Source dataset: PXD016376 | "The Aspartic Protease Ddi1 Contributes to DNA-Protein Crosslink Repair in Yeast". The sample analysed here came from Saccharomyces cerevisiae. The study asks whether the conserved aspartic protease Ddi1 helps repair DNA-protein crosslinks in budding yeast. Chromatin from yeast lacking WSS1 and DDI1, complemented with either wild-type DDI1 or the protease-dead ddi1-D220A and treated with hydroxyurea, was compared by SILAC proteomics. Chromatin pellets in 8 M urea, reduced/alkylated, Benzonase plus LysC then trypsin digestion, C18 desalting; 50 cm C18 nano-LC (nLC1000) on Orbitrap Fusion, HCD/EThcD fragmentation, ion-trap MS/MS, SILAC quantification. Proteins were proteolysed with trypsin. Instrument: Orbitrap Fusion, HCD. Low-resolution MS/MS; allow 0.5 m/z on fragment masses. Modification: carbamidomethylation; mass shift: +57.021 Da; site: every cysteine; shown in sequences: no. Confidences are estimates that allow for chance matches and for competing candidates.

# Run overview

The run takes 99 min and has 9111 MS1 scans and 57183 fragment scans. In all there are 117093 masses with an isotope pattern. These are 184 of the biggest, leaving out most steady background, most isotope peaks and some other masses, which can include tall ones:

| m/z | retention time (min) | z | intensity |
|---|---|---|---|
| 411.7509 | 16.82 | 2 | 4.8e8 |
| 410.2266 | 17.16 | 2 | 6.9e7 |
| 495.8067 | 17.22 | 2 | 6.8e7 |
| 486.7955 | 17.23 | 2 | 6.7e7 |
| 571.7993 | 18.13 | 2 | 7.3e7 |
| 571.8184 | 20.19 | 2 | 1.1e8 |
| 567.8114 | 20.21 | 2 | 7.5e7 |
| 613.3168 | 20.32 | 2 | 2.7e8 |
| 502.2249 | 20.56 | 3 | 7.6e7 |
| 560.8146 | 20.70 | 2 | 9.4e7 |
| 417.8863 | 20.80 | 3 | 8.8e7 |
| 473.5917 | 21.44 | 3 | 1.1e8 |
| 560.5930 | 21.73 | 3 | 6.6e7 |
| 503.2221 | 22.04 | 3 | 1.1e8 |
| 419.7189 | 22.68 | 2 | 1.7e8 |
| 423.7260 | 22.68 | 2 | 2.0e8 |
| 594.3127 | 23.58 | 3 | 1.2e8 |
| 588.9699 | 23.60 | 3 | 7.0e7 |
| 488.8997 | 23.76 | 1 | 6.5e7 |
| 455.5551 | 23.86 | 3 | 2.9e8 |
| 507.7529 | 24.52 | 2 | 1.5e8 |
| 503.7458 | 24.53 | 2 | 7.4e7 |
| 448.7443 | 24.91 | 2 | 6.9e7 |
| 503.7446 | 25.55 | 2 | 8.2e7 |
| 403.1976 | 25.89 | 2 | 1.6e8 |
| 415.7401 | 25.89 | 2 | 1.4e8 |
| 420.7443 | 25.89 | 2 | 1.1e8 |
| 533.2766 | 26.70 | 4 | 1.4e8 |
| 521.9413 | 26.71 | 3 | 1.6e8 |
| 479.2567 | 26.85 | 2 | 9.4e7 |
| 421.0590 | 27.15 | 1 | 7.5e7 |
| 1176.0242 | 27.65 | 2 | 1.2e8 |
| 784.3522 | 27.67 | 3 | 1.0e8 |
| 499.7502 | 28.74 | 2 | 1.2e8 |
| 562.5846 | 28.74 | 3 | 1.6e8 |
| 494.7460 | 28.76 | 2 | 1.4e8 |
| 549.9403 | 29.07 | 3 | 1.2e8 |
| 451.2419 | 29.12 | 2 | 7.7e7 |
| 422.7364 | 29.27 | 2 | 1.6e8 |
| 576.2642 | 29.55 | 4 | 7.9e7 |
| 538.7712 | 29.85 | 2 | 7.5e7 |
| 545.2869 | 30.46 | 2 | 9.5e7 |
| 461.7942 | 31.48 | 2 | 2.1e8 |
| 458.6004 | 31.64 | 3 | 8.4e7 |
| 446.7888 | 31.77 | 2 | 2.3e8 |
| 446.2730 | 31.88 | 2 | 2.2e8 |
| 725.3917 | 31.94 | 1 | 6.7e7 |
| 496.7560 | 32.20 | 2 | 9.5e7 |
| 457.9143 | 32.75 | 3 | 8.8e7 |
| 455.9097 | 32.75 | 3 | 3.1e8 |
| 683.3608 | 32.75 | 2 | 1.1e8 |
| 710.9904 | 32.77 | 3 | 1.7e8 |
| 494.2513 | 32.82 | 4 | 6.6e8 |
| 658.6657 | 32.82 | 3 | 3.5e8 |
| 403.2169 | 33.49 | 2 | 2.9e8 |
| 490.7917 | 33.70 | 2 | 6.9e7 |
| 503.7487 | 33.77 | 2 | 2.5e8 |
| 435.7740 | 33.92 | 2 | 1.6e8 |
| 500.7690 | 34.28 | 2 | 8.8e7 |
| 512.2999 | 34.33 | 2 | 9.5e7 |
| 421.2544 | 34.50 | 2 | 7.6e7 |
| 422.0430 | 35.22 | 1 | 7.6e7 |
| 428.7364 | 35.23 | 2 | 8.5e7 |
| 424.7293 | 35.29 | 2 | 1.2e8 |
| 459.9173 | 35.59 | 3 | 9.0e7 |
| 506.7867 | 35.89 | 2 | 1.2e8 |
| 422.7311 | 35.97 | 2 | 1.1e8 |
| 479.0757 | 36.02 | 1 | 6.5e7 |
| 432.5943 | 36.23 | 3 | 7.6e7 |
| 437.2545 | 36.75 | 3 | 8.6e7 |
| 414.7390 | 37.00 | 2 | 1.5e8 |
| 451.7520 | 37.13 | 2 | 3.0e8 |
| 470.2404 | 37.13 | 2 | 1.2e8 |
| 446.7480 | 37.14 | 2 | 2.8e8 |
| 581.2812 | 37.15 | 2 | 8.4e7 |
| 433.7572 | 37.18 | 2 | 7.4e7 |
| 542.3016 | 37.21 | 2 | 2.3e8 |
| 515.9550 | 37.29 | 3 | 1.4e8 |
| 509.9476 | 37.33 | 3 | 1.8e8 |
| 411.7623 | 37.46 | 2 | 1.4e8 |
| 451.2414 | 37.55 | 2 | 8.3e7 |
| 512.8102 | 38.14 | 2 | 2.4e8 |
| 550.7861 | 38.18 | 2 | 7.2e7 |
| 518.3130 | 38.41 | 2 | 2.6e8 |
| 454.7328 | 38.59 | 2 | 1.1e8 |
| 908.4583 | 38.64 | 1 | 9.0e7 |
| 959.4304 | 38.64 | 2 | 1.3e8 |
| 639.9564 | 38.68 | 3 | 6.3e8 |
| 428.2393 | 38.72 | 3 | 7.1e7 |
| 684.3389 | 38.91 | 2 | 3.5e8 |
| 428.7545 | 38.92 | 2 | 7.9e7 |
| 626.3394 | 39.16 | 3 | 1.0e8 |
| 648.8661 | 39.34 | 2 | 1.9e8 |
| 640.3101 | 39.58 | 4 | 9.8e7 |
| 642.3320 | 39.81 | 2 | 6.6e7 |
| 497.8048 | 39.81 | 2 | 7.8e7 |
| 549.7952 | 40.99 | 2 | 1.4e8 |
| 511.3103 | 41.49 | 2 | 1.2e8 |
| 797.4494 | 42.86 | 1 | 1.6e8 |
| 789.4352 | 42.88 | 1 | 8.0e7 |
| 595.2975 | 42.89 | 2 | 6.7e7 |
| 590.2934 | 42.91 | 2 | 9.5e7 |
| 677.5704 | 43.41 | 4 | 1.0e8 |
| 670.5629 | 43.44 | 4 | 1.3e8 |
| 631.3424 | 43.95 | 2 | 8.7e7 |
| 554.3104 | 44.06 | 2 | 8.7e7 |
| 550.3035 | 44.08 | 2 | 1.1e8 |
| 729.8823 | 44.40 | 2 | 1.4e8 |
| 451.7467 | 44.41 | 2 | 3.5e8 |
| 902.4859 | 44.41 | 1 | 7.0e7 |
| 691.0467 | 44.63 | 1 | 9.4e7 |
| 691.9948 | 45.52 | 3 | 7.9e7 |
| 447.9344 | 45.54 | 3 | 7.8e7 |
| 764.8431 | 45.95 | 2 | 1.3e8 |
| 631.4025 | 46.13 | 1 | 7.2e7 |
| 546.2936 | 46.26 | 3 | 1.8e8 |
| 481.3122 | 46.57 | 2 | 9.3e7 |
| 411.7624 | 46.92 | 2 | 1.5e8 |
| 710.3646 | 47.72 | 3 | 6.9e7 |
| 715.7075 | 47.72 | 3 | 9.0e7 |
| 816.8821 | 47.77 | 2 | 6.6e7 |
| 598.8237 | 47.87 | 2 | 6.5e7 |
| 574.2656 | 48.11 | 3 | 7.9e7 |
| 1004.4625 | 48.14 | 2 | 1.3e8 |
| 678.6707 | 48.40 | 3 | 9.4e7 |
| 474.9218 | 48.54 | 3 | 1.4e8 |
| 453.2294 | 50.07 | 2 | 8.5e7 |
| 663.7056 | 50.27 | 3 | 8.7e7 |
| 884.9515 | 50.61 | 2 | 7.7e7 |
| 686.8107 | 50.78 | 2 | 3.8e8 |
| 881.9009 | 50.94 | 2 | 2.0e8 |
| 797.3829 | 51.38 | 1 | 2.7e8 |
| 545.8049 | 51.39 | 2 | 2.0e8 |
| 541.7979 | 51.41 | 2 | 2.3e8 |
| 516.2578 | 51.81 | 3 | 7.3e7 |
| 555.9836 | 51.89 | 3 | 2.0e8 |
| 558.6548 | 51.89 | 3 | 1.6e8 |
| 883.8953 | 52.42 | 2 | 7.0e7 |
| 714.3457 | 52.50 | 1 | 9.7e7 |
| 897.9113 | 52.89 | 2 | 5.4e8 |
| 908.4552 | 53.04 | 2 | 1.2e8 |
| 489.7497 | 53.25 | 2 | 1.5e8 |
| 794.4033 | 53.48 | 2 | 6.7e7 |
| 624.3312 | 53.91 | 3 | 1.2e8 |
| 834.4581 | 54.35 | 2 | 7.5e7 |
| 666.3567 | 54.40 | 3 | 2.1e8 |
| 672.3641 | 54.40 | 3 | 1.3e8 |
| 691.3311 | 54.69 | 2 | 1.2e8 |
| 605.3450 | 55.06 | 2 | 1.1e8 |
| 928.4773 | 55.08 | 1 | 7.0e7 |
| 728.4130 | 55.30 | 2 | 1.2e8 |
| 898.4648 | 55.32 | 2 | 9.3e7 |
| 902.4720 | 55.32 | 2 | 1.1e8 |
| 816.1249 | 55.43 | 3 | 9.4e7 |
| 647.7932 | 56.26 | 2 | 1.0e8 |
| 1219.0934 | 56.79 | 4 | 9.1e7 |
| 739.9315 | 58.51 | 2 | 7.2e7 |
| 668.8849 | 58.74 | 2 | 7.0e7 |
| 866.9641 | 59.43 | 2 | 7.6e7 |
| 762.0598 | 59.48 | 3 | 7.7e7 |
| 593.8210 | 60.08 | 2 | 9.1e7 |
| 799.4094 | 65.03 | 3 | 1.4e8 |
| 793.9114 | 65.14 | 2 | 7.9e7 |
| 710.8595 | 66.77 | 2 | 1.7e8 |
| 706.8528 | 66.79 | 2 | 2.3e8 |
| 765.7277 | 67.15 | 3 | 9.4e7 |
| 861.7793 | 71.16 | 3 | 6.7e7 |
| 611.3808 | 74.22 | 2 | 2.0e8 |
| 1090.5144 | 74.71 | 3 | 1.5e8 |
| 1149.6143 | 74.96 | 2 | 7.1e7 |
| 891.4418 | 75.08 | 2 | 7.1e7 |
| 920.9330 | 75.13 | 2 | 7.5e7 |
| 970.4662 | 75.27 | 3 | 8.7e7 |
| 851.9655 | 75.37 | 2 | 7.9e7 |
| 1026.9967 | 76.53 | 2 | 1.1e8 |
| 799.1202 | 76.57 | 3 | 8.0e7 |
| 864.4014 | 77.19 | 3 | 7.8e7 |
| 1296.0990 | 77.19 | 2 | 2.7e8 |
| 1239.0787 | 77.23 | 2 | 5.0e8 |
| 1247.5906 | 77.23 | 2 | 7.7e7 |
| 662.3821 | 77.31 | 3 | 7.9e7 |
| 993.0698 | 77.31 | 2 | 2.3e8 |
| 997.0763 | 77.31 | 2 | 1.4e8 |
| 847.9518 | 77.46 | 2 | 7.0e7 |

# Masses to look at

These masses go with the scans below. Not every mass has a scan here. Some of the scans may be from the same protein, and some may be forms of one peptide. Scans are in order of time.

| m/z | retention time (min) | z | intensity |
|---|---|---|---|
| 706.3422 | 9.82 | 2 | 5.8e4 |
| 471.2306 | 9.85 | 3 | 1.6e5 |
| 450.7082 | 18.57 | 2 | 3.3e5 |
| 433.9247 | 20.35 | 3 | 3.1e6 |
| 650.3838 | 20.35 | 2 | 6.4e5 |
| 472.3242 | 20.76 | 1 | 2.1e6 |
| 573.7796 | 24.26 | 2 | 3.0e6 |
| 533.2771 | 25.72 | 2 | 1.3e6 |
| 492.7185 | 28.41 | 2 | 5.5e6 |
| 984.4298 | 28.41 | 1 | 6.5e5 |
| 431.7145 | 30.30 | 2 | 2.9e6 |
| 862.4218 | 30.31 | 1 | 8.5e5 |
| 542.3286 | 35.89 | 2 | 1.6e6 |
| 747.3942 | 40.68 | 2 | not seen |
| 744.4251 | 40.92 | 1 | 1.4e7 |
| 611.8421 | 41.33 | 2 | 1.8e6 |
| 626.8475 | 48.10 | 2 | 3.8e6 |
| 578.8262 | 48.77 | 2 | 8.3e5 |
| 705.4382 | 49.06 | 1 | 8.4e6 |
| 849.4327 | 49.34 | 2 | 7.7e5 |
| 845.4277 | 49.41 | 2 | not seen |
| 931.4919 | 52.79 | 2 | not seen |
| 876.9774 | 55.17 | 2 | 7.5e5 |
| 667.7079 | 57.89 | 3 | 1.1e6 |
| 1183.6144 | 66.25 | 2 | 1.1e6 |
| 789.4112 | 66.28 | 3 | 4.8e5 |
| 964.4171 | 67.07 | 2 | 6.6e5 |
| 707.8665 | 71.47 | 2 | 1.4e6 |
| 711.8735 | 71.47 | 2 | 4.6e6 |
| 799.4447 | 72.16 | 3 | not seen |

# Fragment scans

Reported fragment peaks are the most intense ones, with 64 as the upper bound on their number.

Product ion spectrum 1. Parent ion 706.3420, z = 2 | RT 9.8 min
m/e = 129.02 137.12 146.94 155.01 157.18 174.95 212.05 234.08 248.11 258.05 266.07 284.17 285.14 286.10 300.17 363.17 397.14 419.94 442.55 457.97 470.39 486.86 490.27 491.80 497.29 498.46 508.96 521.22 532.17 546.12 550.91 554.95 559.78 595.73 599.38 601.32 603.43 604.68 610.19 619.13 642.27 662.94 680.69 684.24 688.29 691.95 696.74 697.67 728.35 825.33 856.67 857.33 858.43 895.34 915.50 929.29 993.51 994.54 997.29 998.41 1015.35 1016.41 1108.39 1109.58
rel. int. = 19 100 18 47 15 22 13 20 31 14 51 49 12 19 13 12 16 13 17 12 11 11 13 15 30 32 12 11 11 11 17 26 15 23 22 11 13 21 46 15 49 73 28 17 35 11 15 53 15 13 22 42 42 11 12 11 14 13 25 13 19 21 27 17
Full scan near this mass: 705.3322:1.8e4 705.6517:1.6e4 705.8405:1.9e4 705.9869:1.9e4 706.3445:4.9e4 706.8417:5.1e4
Peptide call: SSEDK[Label:13C(6)15N(2)]EETTIEK[Label:13C(6)15N(2)]
Certainty: 0.99
Peaks accounted for:
137.12,y1-H2O
146.94,a2
155.01,y1
174.95,b2
284.17,y2
286.10,b3-H2O
397.14,y3
497.29,y8++
498.46,y4
554.95,y9++ or b5
599.38,y5
662.94,y11++
684.24,b6
697.67,p-H2O++
728.35,y6
857.33,y7
993.51,y8
997.29,b9-H2O
998.41,b9-H2O iso1
1015.35,b9
1108.39,y9
1109.58,y9 iso1

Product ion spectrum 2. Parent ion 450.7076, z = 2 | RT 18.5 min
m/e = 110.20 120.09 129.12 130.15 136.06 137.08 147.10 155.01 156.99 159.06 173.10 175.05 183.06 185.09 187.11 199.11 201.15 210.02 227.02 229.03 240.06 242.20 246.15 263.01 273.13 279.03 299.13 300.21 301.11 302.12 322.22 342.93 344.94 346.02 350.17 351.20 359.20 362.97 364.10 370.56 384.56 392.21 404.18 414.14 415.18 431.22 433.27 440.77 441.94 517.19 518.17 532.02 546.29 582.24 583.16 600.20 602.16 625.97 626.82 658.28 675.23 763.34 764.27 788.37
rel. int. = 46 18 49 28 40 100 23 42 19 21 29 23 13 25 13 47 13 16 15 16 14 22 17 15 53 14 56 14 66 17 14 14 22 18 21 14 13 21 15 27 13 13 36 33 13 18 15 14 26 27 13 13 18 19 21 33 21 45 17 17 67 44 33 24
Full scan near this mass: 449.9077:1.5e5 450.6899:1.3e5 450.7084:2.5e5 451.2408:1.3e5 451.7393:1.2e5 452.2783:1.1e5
Peptide call: HYWDGSK[Label:13C(6)15N(2)]
Certainty: 0.99
Peaks accounted for:
136.06,immonium Y
137.08,y1-H2O
155.01,y1
159.06,immonium W
242.20,y2
273.13,a2
299.13,y3
301.11,b2
414.14,y4
415.18,y4 iso1
441.94,p-H2O++
582.24,y5-H2O
600.20,y5
602.16,b4
763.34,y6

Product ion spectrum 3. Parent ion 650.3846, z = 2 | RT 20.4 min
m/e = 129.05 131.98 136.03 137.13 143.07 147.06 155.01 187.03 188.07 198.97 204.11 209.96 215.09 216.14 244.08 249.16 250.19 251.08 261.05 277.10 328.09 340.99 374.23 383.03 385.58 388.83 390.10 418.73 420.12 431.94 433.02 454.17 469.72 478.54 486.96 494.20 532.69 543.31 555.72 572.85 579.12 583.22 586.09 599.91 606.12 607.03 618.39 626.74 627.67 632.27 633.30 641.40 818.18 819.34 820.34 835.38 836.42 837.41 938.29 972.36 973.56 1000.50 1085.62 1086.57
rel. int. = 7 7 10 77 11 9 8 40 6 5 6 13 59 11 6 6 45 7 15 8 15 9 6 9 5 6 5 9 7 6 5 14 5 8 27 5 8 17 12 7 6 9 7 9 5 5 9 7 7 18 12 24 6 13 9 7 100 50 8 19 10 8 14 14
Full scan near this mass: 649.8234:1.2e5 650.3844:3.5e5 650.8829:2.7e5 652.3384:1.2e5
Peptide call: TILK[Label:13C(6)15N(2)]PGVEANNK[Label:13C(6)15N(2)]
Certainty: 0.99
Peaks accounted for:
137.13,y1-H2O
155.01,y1
187.03,a2
215.09,b2
328.09,b3
383.03,y3
418.73,y8++
454.17,y4
486.96,y9++
543.31,b5-H2O
583.22,y5
599.91,y11++
618.39,b6
641.40,p-H2O++
819.34,y8-NH3
836.42,y8
837.41,y8 iso1
972.36,y9
973.56,y9 iso1
1085.62,y10

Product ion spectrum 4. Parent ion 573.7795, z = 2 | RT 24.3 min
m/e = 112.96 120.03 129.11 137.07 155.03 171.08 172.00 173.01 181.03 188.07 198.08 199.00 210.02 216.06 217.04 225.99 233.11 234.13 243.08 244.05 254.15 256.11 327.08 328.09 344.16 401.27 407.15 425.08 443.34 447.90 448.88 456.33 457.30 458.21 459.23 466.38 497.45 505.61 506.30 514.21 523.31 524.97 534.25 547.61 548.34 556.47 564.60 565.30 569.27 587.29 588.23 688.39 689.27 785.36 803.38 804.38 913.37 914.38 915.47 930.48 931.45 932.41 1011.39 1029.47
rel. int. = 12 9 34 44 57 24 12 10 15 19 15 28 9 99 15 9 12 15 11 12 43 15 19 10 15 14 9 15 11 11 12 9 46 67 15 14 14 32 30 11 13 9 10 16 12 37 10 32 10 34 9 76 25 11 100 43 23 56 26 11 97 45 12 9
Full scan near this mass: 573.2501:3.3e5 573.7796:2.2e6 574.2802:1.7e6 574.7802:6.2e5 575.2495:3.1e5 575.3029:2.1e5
Peptide call: TNQDTEGFVK[Label:13C(6)15N(2)]
Certainty: 0.99
Peaks accounted for:
120.03,immonium F
137.07,y1-H2O
155.03,y1
188.07,a2
198.08,b2-H2O
199.00,b2-NH3
216.06,b2
254.15,y2
327.08,b3-NH3
344.16,b3
401.27,y3
458.21,y4
466.38,y8++
523.31,y9++
564.60,p-H2O++
569.27,y5-H2O
587.29,y5
588.23,y5 iso1
688.39,y6
785.36,y7-H2O
803.38,y7
804.38,y7 iso1
913.37,y8-H2O
931.45,y8
932.41,y8 iso1

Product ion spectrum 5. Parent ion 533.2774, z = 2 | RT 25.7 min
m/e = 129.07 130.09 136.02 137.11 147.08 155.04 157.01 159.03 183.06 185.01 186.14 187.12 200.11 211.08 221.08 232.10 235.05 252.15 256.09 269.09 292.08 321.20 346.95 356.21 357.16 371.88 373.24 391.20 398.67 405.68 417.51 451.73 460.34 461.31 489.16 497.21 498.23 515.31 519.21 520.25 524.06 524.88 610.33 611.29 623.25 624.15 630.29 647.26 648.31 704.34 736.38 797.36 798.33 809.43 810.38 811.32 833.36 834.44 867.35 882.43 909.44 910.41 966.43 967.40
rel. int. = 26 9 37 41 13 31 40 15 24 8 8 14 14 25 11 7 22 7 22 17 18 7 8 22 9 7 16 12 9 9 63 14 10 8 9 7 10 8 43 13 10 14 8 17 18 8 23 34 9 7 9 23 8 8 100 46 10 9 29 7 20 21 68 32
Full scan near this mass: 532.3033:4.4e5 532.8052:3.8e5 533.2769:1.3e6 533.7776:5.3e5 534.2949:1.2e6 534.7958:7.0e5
Peptide call: VGVYQYSNK[Label:13C(6)15N(2)]
Certainty: 0.99
Peaks accounted for:
129.07,a2
136.02,immonium Y
137.11,y1-H2O
155.04,y1
157.01,b2
252.15,y2-NH3
256.09,b3
269.09,y2
356.21,y3
391.20,a4
405.68,y6++
519.21,y4
520.25,y4 iso1
630.29,y5-NH3
647.26,y5
648.31,y5 iso1
797.36,b7
798.33,b7 iso1
810.38,y6
811.32,y6 iso1
909.44,y7
966.43,y8
967.40,y8 iso1

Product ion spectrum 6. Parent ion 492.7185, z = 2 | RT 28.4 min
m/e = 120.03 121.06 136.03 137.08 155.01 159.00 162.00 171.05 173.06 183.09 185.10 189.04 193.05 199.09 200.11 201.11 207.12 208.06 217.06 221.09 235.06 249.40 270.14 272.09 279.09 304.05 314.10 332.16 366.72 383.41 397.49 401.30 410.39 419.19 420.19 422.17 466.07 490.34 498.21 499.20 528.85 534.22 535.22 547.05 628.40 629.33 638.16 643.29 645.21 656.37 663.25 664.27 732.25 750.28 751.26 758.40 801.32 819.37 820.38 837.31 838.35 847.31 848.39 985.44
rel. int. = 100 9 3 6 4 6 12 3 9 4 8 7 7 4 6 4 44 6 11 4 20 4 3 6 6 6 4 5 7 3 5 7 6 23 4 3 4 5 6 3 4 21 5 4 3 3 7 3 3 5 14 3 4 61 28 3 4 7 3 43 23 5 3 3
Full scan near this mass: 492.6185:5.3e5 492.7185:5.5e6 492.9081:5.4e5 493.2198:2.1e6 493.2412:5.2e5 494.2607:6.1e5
Peptide call: FSSEDSFR[Label:13C(6)15N(4)]
Certainty: 0.99
Peaks accounted for:
185.10,y1
207.12,a2
217.06,b2-H2O
235.06,b2
304.05,b3-H2O
314.10,y2-H2O
332.16,y2
419.19,y3
420.19,y3 iso1
534.22,y4
535.22,y4 iso1
645.21,y5-H2O
663.25,y5
664.27,y5 iso1
732.25,y6-H2O
750.28,y6
751.26,y6 iso1
819.37,y7-H2O
837.31,y7
838.35,y7 iso1

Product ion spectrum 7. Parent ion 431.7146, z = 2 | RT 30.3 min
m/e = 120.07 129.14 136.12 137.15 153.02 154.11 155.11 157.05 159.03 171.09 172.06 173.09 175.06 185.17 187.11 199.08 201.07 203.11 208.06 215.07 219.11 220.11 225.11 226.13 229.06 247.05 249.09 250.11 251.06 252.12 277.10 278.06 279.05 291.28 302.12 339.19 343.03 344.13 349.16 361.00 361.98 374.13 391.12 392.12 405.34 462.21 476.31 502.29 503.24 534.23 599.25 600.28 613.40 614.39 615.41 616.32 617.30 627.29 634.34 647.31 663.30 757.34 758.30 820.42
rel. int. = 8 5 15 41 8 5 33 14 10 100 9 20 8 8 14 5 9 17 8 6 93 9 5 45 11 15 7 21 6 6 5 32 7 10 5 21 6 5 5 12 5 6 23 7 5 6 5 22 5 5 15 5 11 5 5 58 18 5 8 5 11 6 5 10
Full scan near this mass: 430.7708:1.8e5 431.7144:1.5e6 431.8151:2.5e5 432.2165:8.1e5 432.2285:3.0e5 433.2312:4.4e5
Peptide call: DMNYIAK[Label:13C(6)15N(2)]
Certainty: 0.99
Peaks accounted for:
136.12,immonium Y
137.15,y1-H2O
155.11,y1
208.06,y2-H2O
219.11,a2
226.13,y2
229.06,b2-H2O
247.05,b2
339.19,y3
343.03,b3-H2O
361.00,b3
374.13,y6++
502.29,y4
503.24,y4 iso1
599.25,y5-NH3
600.28,y5-NH3 iso1
616.32,y5
617.30,y5 iso1

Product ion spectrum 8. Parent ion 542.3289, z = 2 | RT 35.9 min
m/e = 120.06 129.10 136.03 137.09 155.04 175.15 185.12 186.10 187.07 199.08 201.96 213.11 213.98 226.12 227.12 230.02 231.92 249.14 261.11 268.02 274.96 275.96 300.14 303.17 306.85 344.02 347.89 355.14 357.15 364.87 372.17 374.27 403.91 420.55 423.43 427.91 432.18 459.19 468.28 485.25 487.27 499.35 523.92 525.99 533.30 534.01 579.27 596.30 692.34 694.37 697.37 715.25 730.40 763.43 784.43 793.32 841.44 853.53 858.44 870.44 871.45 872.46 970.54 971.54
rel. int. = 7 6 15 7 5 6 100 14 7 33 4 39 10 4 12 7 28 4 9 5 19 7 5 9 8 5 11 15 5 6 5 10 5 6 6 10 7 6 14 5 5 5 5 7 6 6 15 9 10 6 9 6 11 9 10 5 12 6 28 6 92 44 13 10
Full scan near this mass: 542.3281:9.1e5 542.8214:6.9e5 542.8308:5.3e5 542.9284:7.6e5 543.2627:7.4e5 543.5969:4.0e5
Peptide call: IVSSTGALSLK[Label:13C(6)15N(2)]
Certainty: 0.99
Peaks accounted for:
155.04,y1
185.12,a2
213.11,b2
261.11,y5-H2O++
268.02,y2
300.14,b3
355.14,y3
468.28,y4
533.30,p-H2O++
579.27,y6-NH3
596.30,y6
697.37,y7
784.43,y8
853.53,y9-H2O
871.45,y9
872.46,y9 iso1
970.54,y10

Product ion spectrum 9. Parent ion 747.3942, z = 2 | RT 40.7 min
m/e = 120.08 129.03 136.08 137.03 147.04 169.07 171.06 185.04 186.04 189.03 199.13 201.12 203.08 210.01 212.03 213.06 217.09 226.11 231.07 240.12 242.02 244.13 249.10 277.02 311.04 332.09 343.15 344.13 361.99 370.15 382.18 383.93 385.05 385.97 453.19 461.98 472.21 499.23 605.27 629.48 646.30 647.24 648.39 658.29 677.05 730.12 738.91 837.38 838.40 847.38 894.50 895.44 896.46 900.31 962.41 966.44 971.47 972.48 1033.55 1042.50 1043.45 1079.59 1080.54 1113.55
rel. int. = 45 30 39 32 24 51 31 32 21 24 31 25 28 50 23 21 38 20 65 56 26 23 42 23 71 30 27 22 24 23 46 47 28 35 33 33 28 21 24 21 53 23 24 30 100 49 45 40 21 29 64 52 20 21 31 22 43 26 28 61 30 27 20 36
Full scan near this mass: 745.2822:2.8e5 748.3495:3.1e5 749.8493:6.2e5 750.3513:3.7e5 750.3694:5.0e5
Peptide call: TELANAPAYTTTLK
Certainty: 0.90
Peaks accounted for:
129.03,y1-H2O
136.08,immonium Y
147.04,y1
203.08,a2
231.07,b2
242.02,y2-H2O
343.15,y3-H2O
894.50,y8
1079.59,y10
1080.54,y10 iso1

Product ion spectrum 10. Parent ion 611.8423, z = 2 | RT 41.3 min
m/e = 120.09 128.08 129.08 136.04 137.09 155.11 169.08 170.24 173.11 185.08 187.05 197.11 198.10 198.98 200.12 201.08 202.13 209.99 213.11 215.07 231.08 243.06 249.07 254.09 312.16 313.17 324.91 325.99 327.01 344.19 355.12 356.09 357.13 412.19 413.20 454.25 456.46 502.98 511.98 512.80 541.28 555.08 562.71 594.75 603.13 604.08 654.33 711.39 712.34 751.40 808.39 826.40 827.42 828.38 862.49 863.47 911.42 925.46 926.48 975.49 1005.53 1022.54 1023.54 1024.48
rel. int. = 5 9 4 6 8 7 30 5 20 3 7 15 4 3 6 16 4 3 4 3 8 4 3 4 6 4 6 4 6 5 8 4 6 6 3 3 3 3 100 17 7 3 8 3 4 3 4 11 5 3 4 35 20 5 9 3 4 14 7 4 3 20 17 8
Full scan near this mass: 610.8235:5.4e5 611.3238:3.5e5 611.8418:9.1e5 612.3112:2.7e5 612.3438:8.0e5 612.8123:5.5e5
Peptide call: VTPVDGLEGTVK[Label:13C(6)15N(2)]
Certainty: 0.99
Peaks accounted for:
137.09,y1-H2O
155.11,y1
173.11,a2
201.08,b2
254.09,y2
355.12,y3
412.19,y4
511.98,y10++
541.28,y5
711.39,y7
712.34,y7 iso1
808.39,y8-H2O
826.40,y8
827.42,y8 iso1
925.46,y9
926.48,y9 iso1
1005.53,y10-NH3
1022.54,y10
1023.54,y10 iso1

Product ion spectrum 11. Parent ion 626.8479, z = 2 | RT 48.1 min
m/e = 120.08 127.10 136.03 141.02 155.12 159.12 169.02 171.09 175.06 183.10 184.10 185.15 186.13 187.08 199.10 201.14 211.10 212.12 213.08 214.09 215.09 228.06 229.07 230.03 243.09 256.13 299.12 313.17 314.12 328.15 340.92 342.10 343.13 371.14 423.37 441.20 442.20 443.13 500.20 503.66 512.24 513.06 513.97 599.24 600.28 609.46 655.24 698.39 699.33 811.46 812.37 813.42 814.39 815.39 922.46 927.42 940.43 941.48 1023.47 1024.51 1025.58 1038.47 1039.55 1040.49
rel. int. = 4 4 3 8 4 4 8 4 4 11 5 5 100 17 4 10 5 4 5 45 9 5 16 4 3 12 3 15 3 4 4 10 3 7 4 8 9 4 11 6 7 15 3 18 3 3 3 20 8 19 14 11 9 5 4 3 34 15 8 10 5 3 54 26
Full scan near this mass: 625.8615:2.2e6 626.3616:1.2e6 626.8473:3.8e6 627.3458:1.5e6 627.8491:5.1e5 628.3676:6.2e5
Peptide call: NVVEIVVEDTK[Label:13C(6)15N(2)]
Certainty: 0.99
Peaks accounted for:
155.12,y1
186.13,a2
214.09,b2
256.13,y2
313.17,b3
371.14,y3
442.20,b4
443.13,b4 iso1
500.20,y4
599.24,y5
600.28,y5 iso1
698.39,y6
699.33,y6 iso1
811.46,y7
922.46,y8-H2O
940.43,y8
941.48,y8 iso1
1039.55,y9
1040.49,y9 iso1

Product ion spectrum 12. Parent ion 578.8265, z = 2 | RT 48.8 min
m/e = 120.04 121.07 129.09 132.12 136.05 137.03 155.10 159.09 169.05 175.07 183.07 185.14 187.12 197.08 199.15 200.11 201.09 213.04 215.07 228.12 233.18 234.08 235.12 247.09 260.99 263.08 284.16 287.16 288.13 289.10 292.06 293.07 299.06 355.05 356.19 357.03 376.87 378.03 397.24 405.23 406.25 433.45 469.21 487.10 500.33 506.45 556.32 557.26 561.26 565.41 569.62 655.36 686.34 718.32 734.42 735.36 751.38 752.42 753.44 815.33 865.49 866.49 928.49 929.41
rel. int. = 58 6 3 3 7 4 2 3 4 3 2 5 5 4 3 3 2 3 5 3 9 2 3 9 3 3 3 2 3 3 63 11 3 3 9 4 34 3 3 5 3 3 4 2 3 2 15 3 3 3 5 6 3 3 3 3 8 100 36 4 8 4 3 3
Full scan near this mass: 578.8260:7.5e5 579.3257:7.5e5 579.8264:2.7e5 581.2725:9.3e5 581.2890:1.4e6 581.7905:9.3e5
Peptide call: SGFIPVSIGGSK[Label:13C(6)15N(2)]
Certainty: 0.99
Peaks accounted for:
120.04,immonium F
155.10,y1
292.06,b3
356.19,y4
376.87,y8++
405.23,b4
469.21,y5
556.32,y6
557.26,y6 iso1
655.36,y7
734.42,y8-H2O
752.42,y8
753.44,y8 iso1
865.49,y9
866.49,y9 iso1

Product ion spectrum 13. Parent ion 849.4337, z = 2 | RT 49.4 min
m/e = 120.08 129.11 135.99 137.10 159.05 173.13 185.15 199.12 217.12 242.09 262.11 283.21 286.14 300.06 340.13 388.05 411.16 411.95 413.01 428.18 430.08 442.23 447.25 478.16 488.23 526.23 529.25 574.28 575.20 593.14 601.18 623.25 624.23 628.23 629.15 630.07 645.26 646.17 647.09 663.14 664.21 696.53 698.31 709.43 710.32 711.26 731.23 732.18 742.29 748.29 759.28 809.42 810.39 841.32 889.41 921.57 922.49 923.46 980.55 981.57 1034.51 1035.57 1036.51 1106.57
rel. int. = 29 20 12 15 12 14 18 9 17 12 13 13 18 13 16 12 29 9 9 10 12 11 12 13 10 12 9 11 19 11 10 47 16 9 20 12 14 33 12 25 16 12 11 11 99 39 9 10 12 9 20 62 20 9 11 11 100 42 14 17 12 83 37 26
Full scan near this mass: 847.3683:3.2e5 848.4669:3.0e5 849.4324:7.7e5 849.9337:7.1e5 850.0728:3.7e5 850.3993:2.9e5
Peptide call: TDFNNAILVSPDAGGAK[Label:13C(6)15N(2)]
Certainty: 0.99
Peaks accounted for:
120.08,immonium F
137.10,y1-H2O
199.12,b2-H2O
217.12,b2
283.21,y3
340.13,y4
411.16,y5
478.16,b4
526.23,y6
574.28,b5-H2O
575.20,b5-NH3
623.25,y7
624.23,y7 iso1
645.26,b6-H2O
646.17,b6-NH3
647.09,b6-NH3 iso1
663.14,b6
710.32,y8
711.26,y8 iso1
748.29,a7
759.28,b7-NH3
809.42,y9
810.39,y9 iso1
889.41,b8
922.49,y10
923.46,y10 iso1
1035.57,y11
1036.51,y11 iso1
1106.57,y12

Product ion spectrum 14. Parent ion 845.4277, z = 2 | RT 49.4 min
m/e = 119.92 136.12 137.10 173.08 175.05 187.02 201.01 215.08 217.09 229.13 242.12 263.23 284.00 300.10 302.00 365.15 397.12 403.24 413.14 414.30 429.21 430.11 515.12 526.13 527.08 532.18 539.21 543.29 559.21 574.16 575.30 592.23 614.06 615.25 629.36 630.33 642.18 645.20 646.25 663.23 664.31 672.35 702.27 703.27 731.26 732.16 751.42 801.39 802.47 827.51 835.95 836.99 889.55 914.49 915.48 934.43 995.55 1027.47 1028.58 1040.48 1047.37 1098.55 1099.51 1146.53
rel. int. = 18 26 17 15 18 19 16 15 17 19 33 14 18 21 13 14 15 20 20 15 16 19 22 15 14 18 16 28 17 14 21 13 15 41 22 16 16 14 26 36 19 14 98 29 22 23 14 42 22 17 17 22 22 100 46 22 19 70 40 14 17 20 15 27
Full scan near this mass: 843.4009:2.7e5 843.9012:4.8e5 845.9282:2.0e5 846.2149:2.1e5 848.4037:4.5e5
Relative to scan 13, this peptide measures about 8.01 Da lighter. The peaks in common include that scan's b2, b6 and b8. Moved by the same mass: scan 13's y5 to 403.24, y7 to 615.25, y8 to 702.27, y9 to 801.39, y10 to 914.49.
Peptide call: TDFNNAILVSPDAGGAK
Certainty: 0.99
Peaks accounted for:
119.92,immonium F
217.09,b2
403.24,y5
574.16,b5-H2O
592.23,b5
615.25,y7
645.20,b6-H2O
646.25,b6-NH3
663.23,b6
664.31,b6 iso1
702.27,y8
703.27,y8 iso1
801.39,y9
802.47,y9 iso1
889.55,b8
914.49,y10
915.48,y10 iso1
1027.47,y11
1028.58,y11 iso1
1098.55,y12
1099.51,y12 iso1

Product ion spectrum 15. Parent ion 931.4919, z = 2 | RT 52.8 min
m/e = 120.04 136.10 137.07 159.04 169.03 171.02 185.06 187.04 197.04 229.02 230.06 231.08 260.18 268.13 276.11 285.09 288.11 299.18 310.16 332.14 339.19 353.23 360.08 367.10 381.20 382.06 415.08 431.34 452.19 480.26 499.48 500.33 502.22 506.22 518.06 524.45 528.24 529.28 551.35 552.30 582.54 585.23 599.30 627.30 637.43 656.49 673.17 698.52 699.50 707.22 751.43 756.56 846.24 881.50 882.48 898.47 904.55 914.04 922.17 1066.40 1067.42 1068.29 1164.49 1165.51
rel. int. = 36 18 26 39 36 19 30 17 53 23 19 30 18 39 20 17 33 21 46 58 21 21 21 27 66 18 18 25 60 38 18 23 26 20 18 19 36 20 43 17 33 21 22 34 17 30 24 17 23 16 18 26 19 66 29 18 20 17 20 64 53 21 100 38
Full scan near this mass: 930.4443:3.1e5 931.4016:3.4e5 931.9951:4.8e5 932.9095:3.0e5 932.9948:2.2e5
Peptide call: VAPVLAFPADGPNNTVGGR[Label:13C(6)15N(4)]
Certainty: 0.99
Peaks accounted for:
120.04,immonium F
171.02,b2
185.06,y1
268.13,b3
299.18,y3
339.19,a4
367.10,b4
381.20,y4-NH3
382.06,y4-NH3 iso1
480.26,b5
551.35,b6
552.30,b6 iso1
656.49,y13++
881.50,y9
882.48,y9 iso1
1067.42,y11
1068.29,y11 iso1
1164.49,y12
1165.51,y12 iso1

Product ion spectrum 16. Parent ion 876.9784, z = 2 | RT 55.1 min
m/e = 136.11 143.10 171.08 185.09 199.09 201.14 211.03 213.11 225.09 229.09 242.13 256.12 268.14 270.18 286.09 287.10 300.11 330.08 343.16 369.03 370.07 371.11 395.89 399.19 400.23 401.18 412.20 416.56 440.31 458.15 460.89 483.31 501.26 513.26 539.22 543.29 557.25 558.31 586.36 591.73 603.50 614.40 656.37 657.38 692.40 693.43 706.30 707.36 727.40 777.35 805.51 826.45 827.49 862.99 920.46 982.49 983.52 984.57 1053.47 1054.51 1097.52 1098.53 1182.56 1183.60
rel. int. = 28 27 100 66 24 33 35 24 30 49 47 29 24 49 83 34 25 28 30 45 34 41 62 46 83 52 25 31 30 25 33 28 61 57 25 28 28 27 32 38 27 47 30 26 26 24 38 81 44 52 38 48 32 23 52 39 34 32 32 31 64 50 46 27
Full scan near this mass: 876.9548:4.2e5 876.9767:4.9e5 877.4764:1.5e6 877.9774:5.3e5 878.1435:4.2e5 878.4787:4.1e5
Peptide call: VAVETGVDGVDVVIGTSK[Label:13C(6)15N(2)]
Certainty: 0.99
Peaks accounted for:
143.10,a2
171.08,b2
225.09,y2-NH3
242.13,y2 or a3
270.18,b3
343.16,y3
399.19,b4
400.23,y4
513.26,y5
539.22,b6-H2O
557.25,b6
656.37,b7
826.45,y8
827.49,y8 iso1
982.49,y10
1097.52,y11
1098.53,y11 iso1

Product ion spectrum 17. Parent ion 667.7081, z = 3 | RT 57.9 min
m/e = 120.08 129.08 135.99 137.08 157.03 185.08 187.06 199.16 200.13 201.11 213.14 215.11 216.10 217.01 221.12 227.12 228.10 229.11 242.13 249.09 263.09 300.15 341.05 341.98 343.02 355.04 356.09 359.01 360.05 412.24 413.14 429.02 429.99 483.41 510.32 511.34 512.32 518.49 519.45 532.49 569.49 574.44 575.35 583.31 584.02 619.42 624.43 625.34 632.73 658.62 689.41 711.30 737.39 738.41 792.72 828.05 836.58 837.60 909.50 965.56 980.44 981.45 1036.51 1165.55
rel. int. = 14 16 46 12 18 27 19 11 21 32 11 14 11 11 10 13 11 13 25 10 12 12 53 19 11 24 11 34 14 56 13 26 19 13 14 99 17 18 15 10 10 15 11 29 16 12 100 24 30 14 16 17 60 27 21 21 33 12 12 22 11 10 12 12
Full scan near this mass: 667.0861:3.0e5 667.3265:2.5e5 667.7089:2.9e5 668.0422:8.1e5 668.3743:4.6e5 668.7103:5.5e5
Peptide call: TNK[Label:13C(6)15N(2)]QENLEAEVLLVAVGR[Label:13C(6)15N(4)]
Certainty: 0.99
Peaks accounted for:
185.08,y1
242.13,y2
341.05,y3
412.24,y4
413.14,y4 iso1
483.41,y9++ or b8++
511.34,y5
512.32,y5 iso1
574.44,b10-H2O++ or y11-H2O++
583.31,b10++ or y11++
624.43,y6
625.34,y6 iso1
632.73,b11++
689.41,b12++
737.39,y7
738.41,y7 iso1
836.58,y8
837.60,y8 iso1
965.56,y9 or b8
1036.51,b9
1165.55,b10

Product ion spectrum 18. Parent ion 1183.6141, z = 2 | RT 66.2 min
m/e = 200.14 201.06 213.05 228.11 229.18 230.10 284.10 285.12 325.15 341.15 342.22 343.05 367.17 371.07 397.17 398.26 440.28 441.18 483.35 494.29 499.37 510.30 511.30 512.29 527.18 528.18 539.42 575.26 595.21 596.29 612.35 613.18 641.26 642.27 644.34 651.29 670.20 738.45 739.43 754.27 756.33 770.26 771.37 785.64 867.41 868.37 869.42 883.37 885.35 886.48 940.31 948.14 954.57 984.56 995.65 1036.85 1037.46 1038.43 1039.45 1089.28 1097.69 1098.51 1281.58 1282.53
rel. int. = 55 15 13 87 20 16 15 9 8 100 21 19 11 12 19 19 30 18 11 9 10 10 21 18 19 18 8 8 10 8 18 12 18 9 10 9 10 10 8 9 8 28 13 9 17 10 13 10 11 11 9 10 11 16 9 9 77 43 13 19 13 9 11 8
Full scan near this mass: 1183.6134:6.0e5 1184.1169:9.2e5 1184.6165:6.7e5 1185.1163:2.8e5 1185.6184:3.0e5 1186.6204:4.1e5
Peptide call: NIIVATGSEVTPFPGIEIDEEK[Label:13C(6)15N(2)]
Certainty: 0.99
Peaks accounted for:
200.14,a2
228.11,b2
284.10,y2
341.15,b3
440.28,b4
483.35,a5
494.29,b5-NH3
511.30,b5
528.18,y4
595.21,b6-NH3
612.35,b6
641.26,y5
642.27,y5 iso1
651.29,b7-H2O
738.45,b8-H2O
756.33,b8
770.26,y6
771.37,y6 iso1
867.41,b9-H2O
883.37,y7
885.35,b9
940.31,y8
984.56,b10
1037.46,y9
1038.43,y9 iso1
1281.58,y11
1282.53,y11 iso1

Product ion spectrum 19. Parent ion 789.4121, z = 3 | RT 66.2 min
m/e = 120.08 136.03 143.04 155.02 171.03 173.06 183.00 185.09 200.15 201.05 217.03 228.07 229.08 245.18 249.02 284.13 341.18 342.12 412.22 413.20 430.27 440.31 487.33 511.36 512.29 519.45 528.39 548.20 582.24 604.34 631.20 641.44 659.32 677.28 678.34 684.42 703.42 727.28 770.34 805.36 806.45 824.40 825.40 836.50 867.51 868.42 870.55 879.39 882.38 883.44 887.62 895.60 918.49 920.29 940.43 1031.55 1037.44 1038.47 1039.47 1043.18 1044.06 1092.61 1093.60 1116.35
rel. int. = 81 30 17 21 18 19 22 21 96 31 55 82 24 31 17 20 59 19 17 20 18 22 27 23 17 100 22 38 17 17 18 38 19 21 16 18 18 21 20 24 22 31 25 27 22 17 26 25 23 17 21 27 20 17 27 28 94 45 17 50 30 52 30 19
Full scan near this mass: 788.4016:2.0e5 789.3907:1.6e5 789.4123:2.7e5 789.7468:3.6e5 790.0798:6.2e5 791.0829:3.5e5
The same neutral mass as scan 18, in a different charge state and at about the same time. The peaks in common include that scan's b3, b4, b5, y2, y6, y7, y8 and y9.
Peptide call: NIIVATGSEVTPFPGIEIDEEK[Label:13C(6)15N(2)]
Certainty: 0.99
Peaks accounted for:
120.08,immonium F
155.02,y1
200.15,a2
228.07,b2
284.13,y2
341.18,b3
412.22,a4
413.20,y3
440.31,b4
511.36,b5
519.45,y9++
641.44,y11++
770.34,y6
867.51,b9-H2O
883.44,y7
940.43,y8
1037.44,y9
1038.47,y9 iso1

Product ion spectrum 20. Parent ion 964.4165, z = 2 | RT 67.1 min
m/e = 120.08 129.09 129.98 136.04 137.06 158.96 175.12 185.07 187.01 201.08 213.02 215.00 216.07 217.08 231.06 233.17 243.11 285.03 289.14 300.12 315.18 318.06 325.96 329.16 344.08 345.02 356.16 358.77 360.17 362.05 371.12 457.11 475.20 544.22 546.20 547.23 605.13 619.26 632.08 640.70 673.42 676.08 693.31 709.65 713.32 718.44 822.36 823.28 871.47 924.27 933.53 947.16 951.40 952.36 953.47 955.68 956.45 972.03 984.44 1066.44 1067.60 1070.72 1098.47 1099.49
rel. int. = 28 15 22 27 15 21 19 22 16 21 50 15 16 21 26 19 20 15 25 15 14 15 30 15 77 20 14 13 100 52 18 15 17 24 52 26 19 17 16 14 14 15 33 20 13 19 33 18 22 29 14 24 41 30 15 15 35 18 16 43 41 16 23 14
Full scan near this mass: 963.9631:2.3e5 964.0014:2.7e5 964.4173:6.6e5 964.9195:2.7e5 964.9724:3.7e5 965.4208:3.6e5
Peptide call: ETMLSNWDEEFWANR
Certainty: 0.99
Peaks accounted for:
120.08,immonium F
158.96,immonium W
175.12,y1
213.02,b2-H2O
231.06,b2
289.14,y2
344.08,b3-H2O
360.17,y3
362.05,b3
457.11,b4-H2O
475.20,b4
544.22,b5-H2O
546.20,y4
693.31,y5
822.36,y6
823.28,y6 iso1
951.40,y7
952.36,y7 iso1
955.68,p-H2O++
1066.44,y8

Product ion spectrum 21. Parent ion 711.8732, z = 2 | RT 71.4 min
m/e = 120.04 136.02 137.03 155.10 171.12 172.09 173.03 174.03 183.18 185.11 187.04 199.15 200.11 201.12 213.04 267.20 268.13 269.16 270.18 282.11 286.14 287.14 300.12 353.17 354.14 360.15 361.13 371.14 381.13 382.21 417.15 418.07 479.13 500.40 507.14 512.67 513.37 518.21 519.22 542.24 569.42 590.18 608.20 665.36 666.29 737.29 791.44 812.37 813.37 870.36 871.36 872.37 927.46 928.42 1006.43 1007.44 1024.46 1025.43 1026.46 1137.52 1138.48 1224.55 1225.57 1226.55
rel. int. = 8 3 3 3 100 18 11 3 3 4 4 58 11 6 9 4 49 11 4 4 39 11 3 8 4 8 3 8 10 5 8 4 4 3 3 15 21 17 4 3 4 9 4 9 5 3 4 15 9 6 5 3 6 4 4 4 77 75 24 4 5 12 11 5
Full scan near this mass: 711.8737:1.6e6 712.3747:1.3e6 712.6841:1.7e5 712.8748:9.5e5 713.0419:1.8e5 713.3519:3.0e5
Peptide call: VVSLPDFFTFDK[Label:13C(6)15N(2)]
Certainty: 0.98
Peaks accounted for:
120.04,immonium F
155.10,y1
171.12,a2
199.15,b2
268.13,b3-H2O
286.14,b3
371.14,a4
381.13,b4-H2O
417.15,y3
512.67,y8++
518.21,y4
519.22,y4 iso1
569.42,y9++
665.36,y5
666.29,y5 iso1
812.37,y6
813.37,y6 iso1
927.46,y7
928.42,y7 iso1
1007.44,y8-NH3
1024.46,y8
1137.52,y9
1224.55,y10
1225.57,y10 iso1

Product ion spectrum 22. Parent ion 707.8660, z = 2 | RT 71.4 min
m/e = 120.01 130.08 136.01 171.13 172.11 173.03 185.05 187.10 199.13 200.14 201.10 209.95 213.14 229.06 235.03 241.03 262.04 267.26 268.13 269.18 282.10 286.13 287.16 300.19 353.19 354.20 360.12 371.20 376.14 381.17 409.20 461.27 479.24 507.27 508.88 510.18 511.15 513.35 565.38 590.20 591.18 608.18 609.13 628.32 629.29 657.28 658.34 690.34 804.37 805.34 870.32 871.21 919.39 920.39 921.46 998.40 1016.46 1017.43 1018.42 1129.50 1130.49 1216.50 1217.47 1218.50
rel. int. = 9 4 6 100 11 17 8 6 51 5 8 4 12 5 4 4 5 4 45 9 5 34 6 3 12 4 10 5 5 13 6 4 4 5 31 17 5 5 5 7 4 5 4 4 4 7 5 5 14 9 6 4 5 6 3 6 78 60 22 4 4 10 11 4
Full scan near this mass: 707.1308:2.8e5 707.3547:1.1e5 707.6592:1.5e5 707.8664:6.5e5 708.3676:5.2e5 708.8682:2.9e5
Against scan 21, this peptide measures about 8.01 Da lighter. Recurring here: that scan's b2 and b3. Moved by the same mass: scan 21's y3 to 409.20, y4 to 510.18, y5 to 657.28, y6 to 804.37, y7 to 919.39.
Peptide call: VVSLPDFFTFDK
Certainty: 0.99
Peaks accounted for:
120.01,immonium F
130.08,y1-NH3
171.13,a2
199.13,b2
262.04,y2
268.13,b3-H2O
286.13,b3
371.20,a4
381.17,b4-H2O
409.20,y3
479.24,b5-NH3
508.88,y8++
510.18,y4
511.15,y4 iso1
565.38,y9++
657.28,y5
804.37,y6
919.39,y7
998.40,y8-H2O
1016.46,y8
1017.43,y8 iso1
1129.50,y9
1216.50,y10

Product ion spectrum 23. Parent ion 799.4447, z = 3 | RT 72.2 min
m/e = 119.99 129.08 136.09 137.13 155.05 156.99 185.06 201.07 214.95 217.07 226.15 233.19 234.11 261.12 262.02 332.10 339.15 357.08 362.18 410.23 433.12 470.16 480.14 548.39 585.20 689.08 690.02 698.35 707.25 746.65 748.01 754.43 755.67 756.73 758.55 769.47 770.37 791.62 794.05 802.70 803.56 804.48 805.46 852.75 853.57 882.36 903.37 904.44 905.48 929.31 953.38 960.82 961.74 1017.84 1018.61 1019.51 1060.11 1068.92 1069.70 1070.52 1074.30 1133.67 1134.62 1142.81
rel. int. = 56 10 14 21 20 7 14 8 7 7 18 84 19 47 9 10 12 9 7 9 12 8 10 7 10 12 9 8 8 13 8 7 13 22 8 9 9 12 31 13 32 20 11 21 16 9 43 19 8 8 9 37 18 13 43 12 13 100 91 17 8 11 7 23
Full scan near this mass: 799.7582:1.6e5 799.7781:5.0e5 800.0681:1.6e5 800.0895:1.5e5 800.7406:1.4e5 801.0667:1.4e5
Peptide call: LFTDDTVLDNVTR[Label:13C(6)15N(4)]PYLIALAK[Label:13C(6)15N(2)]
Certainty: 0.99
Peaks accounted for:
119.99,immonium F
136.09,immonium Y
137.13,y1-H2O
155.05,y1
226.15,y2
233.19,a2
261.12,b2
339.15,y3
362.18,b3
410.23,y4
689.08,y12++
746.65,y13++
852.75,y15++
903.37,y16++
960.82,y17++
1017.84,y18++
1068.92,y19++

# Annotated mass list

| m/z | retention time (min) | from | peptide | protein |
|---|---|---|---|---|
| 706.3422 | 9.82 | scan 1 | SSEDK[Label:13C(6)15N(2)]EETTIEK[Label:13C(6)15N(2)] | ESF1 |
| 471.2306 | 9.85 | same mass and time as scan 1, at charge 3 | SSEDK[Label:13C(6)15N(2)]EETTIEK[Label:13C(6)15N(2)] | ESF1 |
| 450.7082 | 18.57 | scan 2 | HYWDGSK[Label:13C(6)15N(2)] | YLH47 |
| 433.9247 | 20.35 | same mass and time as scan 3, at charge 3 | TILK[Label:13C(6)15N(2)]PGVEANNK[Label:13C(6)15N(2)] | TKL1 |
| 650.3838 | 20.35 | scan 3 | TILK[Label:13C(6)15N(2)]PGVEANNK[Label:13C(6)15N(2)] | TKL1 |
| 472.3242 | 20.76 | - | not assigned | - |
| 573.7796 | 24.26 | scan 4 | TNQDTEGFVK[Label:13C(6)15N(2)] | LPD1 |
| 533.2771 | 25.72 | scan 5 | VGVYQYSNK[Label:13C(6)15N(2)] | PRS2 (or a close relative) |
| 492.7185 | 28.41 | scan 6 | FSSEDSFR[Label:13C(6)15N(4)] | LYS21 (or a close relative) |
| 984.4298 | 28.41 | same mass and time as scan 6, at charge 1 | FSSEDSFR[Label:13C(6)15N(4)] | LYS21 (or a close relative) |
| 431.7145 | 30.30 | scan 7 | DMNYIAK[Label:13C(6)15N(2)] | LYS21 (or a close relative) |
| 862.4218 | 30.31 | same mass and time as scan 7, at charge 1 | DMNYIAK[Label:13C(6)15N(2)] | LYS21 (or a close relative) |
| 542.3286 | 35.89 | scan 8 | IVSSTGALSLK[Label:13C(6)15N(2)] | LPD1 |
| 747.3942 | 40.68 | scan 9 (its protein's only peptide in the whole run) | TELANAPAYTTTLK | CIN2 (rests on one peptide) |
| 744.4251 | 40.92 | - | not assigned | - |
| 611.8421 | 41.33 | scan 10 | VTPVDGLEGTVK[Label:13C(6)15N(2)] | LPD1 |
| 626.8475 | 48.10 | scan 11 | NVVEIVVEDTK[Label:13C(6)15N(2)] | LPD1 |
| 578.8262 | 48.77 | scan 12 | SGFIPVSIGGSK[Label:13C(6)15N(2)] | ERG8 |
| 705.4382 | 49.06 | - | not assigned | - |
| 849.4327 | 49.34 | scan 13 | TDFNNAILVSPDAGGAK[Label:13C(6)15N(2)] | PRS2 |
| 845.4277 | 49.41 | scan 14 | TDFNNAILVSPDAGGAK | PRS2 |
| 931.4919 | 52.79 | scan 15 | VAPVLAFPADGPNNTVGGR[Label:13C(6)15N(4)] | YHR097C |
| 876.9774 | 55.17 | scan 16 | VAVETGVDGVDVVIGTSK[Label:13C(6)15N(2)] | LYS21 (or a close relative) |
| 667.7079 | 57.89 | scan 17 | TNK[Label:13C(6)15N(2)]QENLEAEVLLVAVGR[Label:13C(6)15N(4)] | LPD1 |
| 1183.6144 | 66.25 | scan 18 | NIIVATGSEVTPFPGIEIDEEK[Label:13C(6)15N(2)] | LPD1 |
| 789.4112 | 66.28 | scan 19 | NIIVATGSEVTPFPGIEIDEEK[Label:13C(6)15N(2)] | LPD1 |
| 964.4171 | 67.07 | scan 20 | ETMLSNWDEEFWANR | NOP8 |
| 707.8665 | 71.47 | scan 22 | VVSLPDFFTFDK | TKL1 |
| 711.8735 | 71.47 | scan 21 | VVSLPDFFTFDK[Label:13C(6)15N(2)] | TKL1 |
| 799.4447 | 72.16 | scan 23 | LFTDDTVLDNVTR[Label:13C(6)15N(4)]PYLIALAK[Label:13C(6)15N(2)] | YLH47 |

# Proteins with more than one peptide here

- Scans 2 and 23: 2 peptides of LETM1 domain-containing protein YLH47, mitochondrial (YLH47, Q06493). These scans cover residues 91-97 and 237-257 of its 454 residues.
- Scans 3, 21 and 22: 2 peptides of Transketolase 1 (TKL1, P23254). These scans cover residues 300-311 and 585-596 of its 680 residues.
- Scans 4, 8, 10, 11, 17, 18 and 19: 6 peptides of Dihydrolipoyl dehydrogenase, mitochondrial (LPD1, P09624). These scans cover residues 149-160, 169-201, 278-306 and 422-431 of its 499 residues.
- Scans 5, 13 and 14: 2 peptides of Ribose-phosphate pyrophosphokinase 2 (PRS2, P38620). These scans cover residues 32-40 and 163-179 of its 318 residues. 1 of the peptides could also come from a close relative.
- Scans 6, 7 and 16: 3 peptides of Homocitrate synthase, mitochondrial (LYS21, Q12122). These scans cover residues 115-132, 142-148 and 166-173 of its 440 residues. Each could also come from a close relative.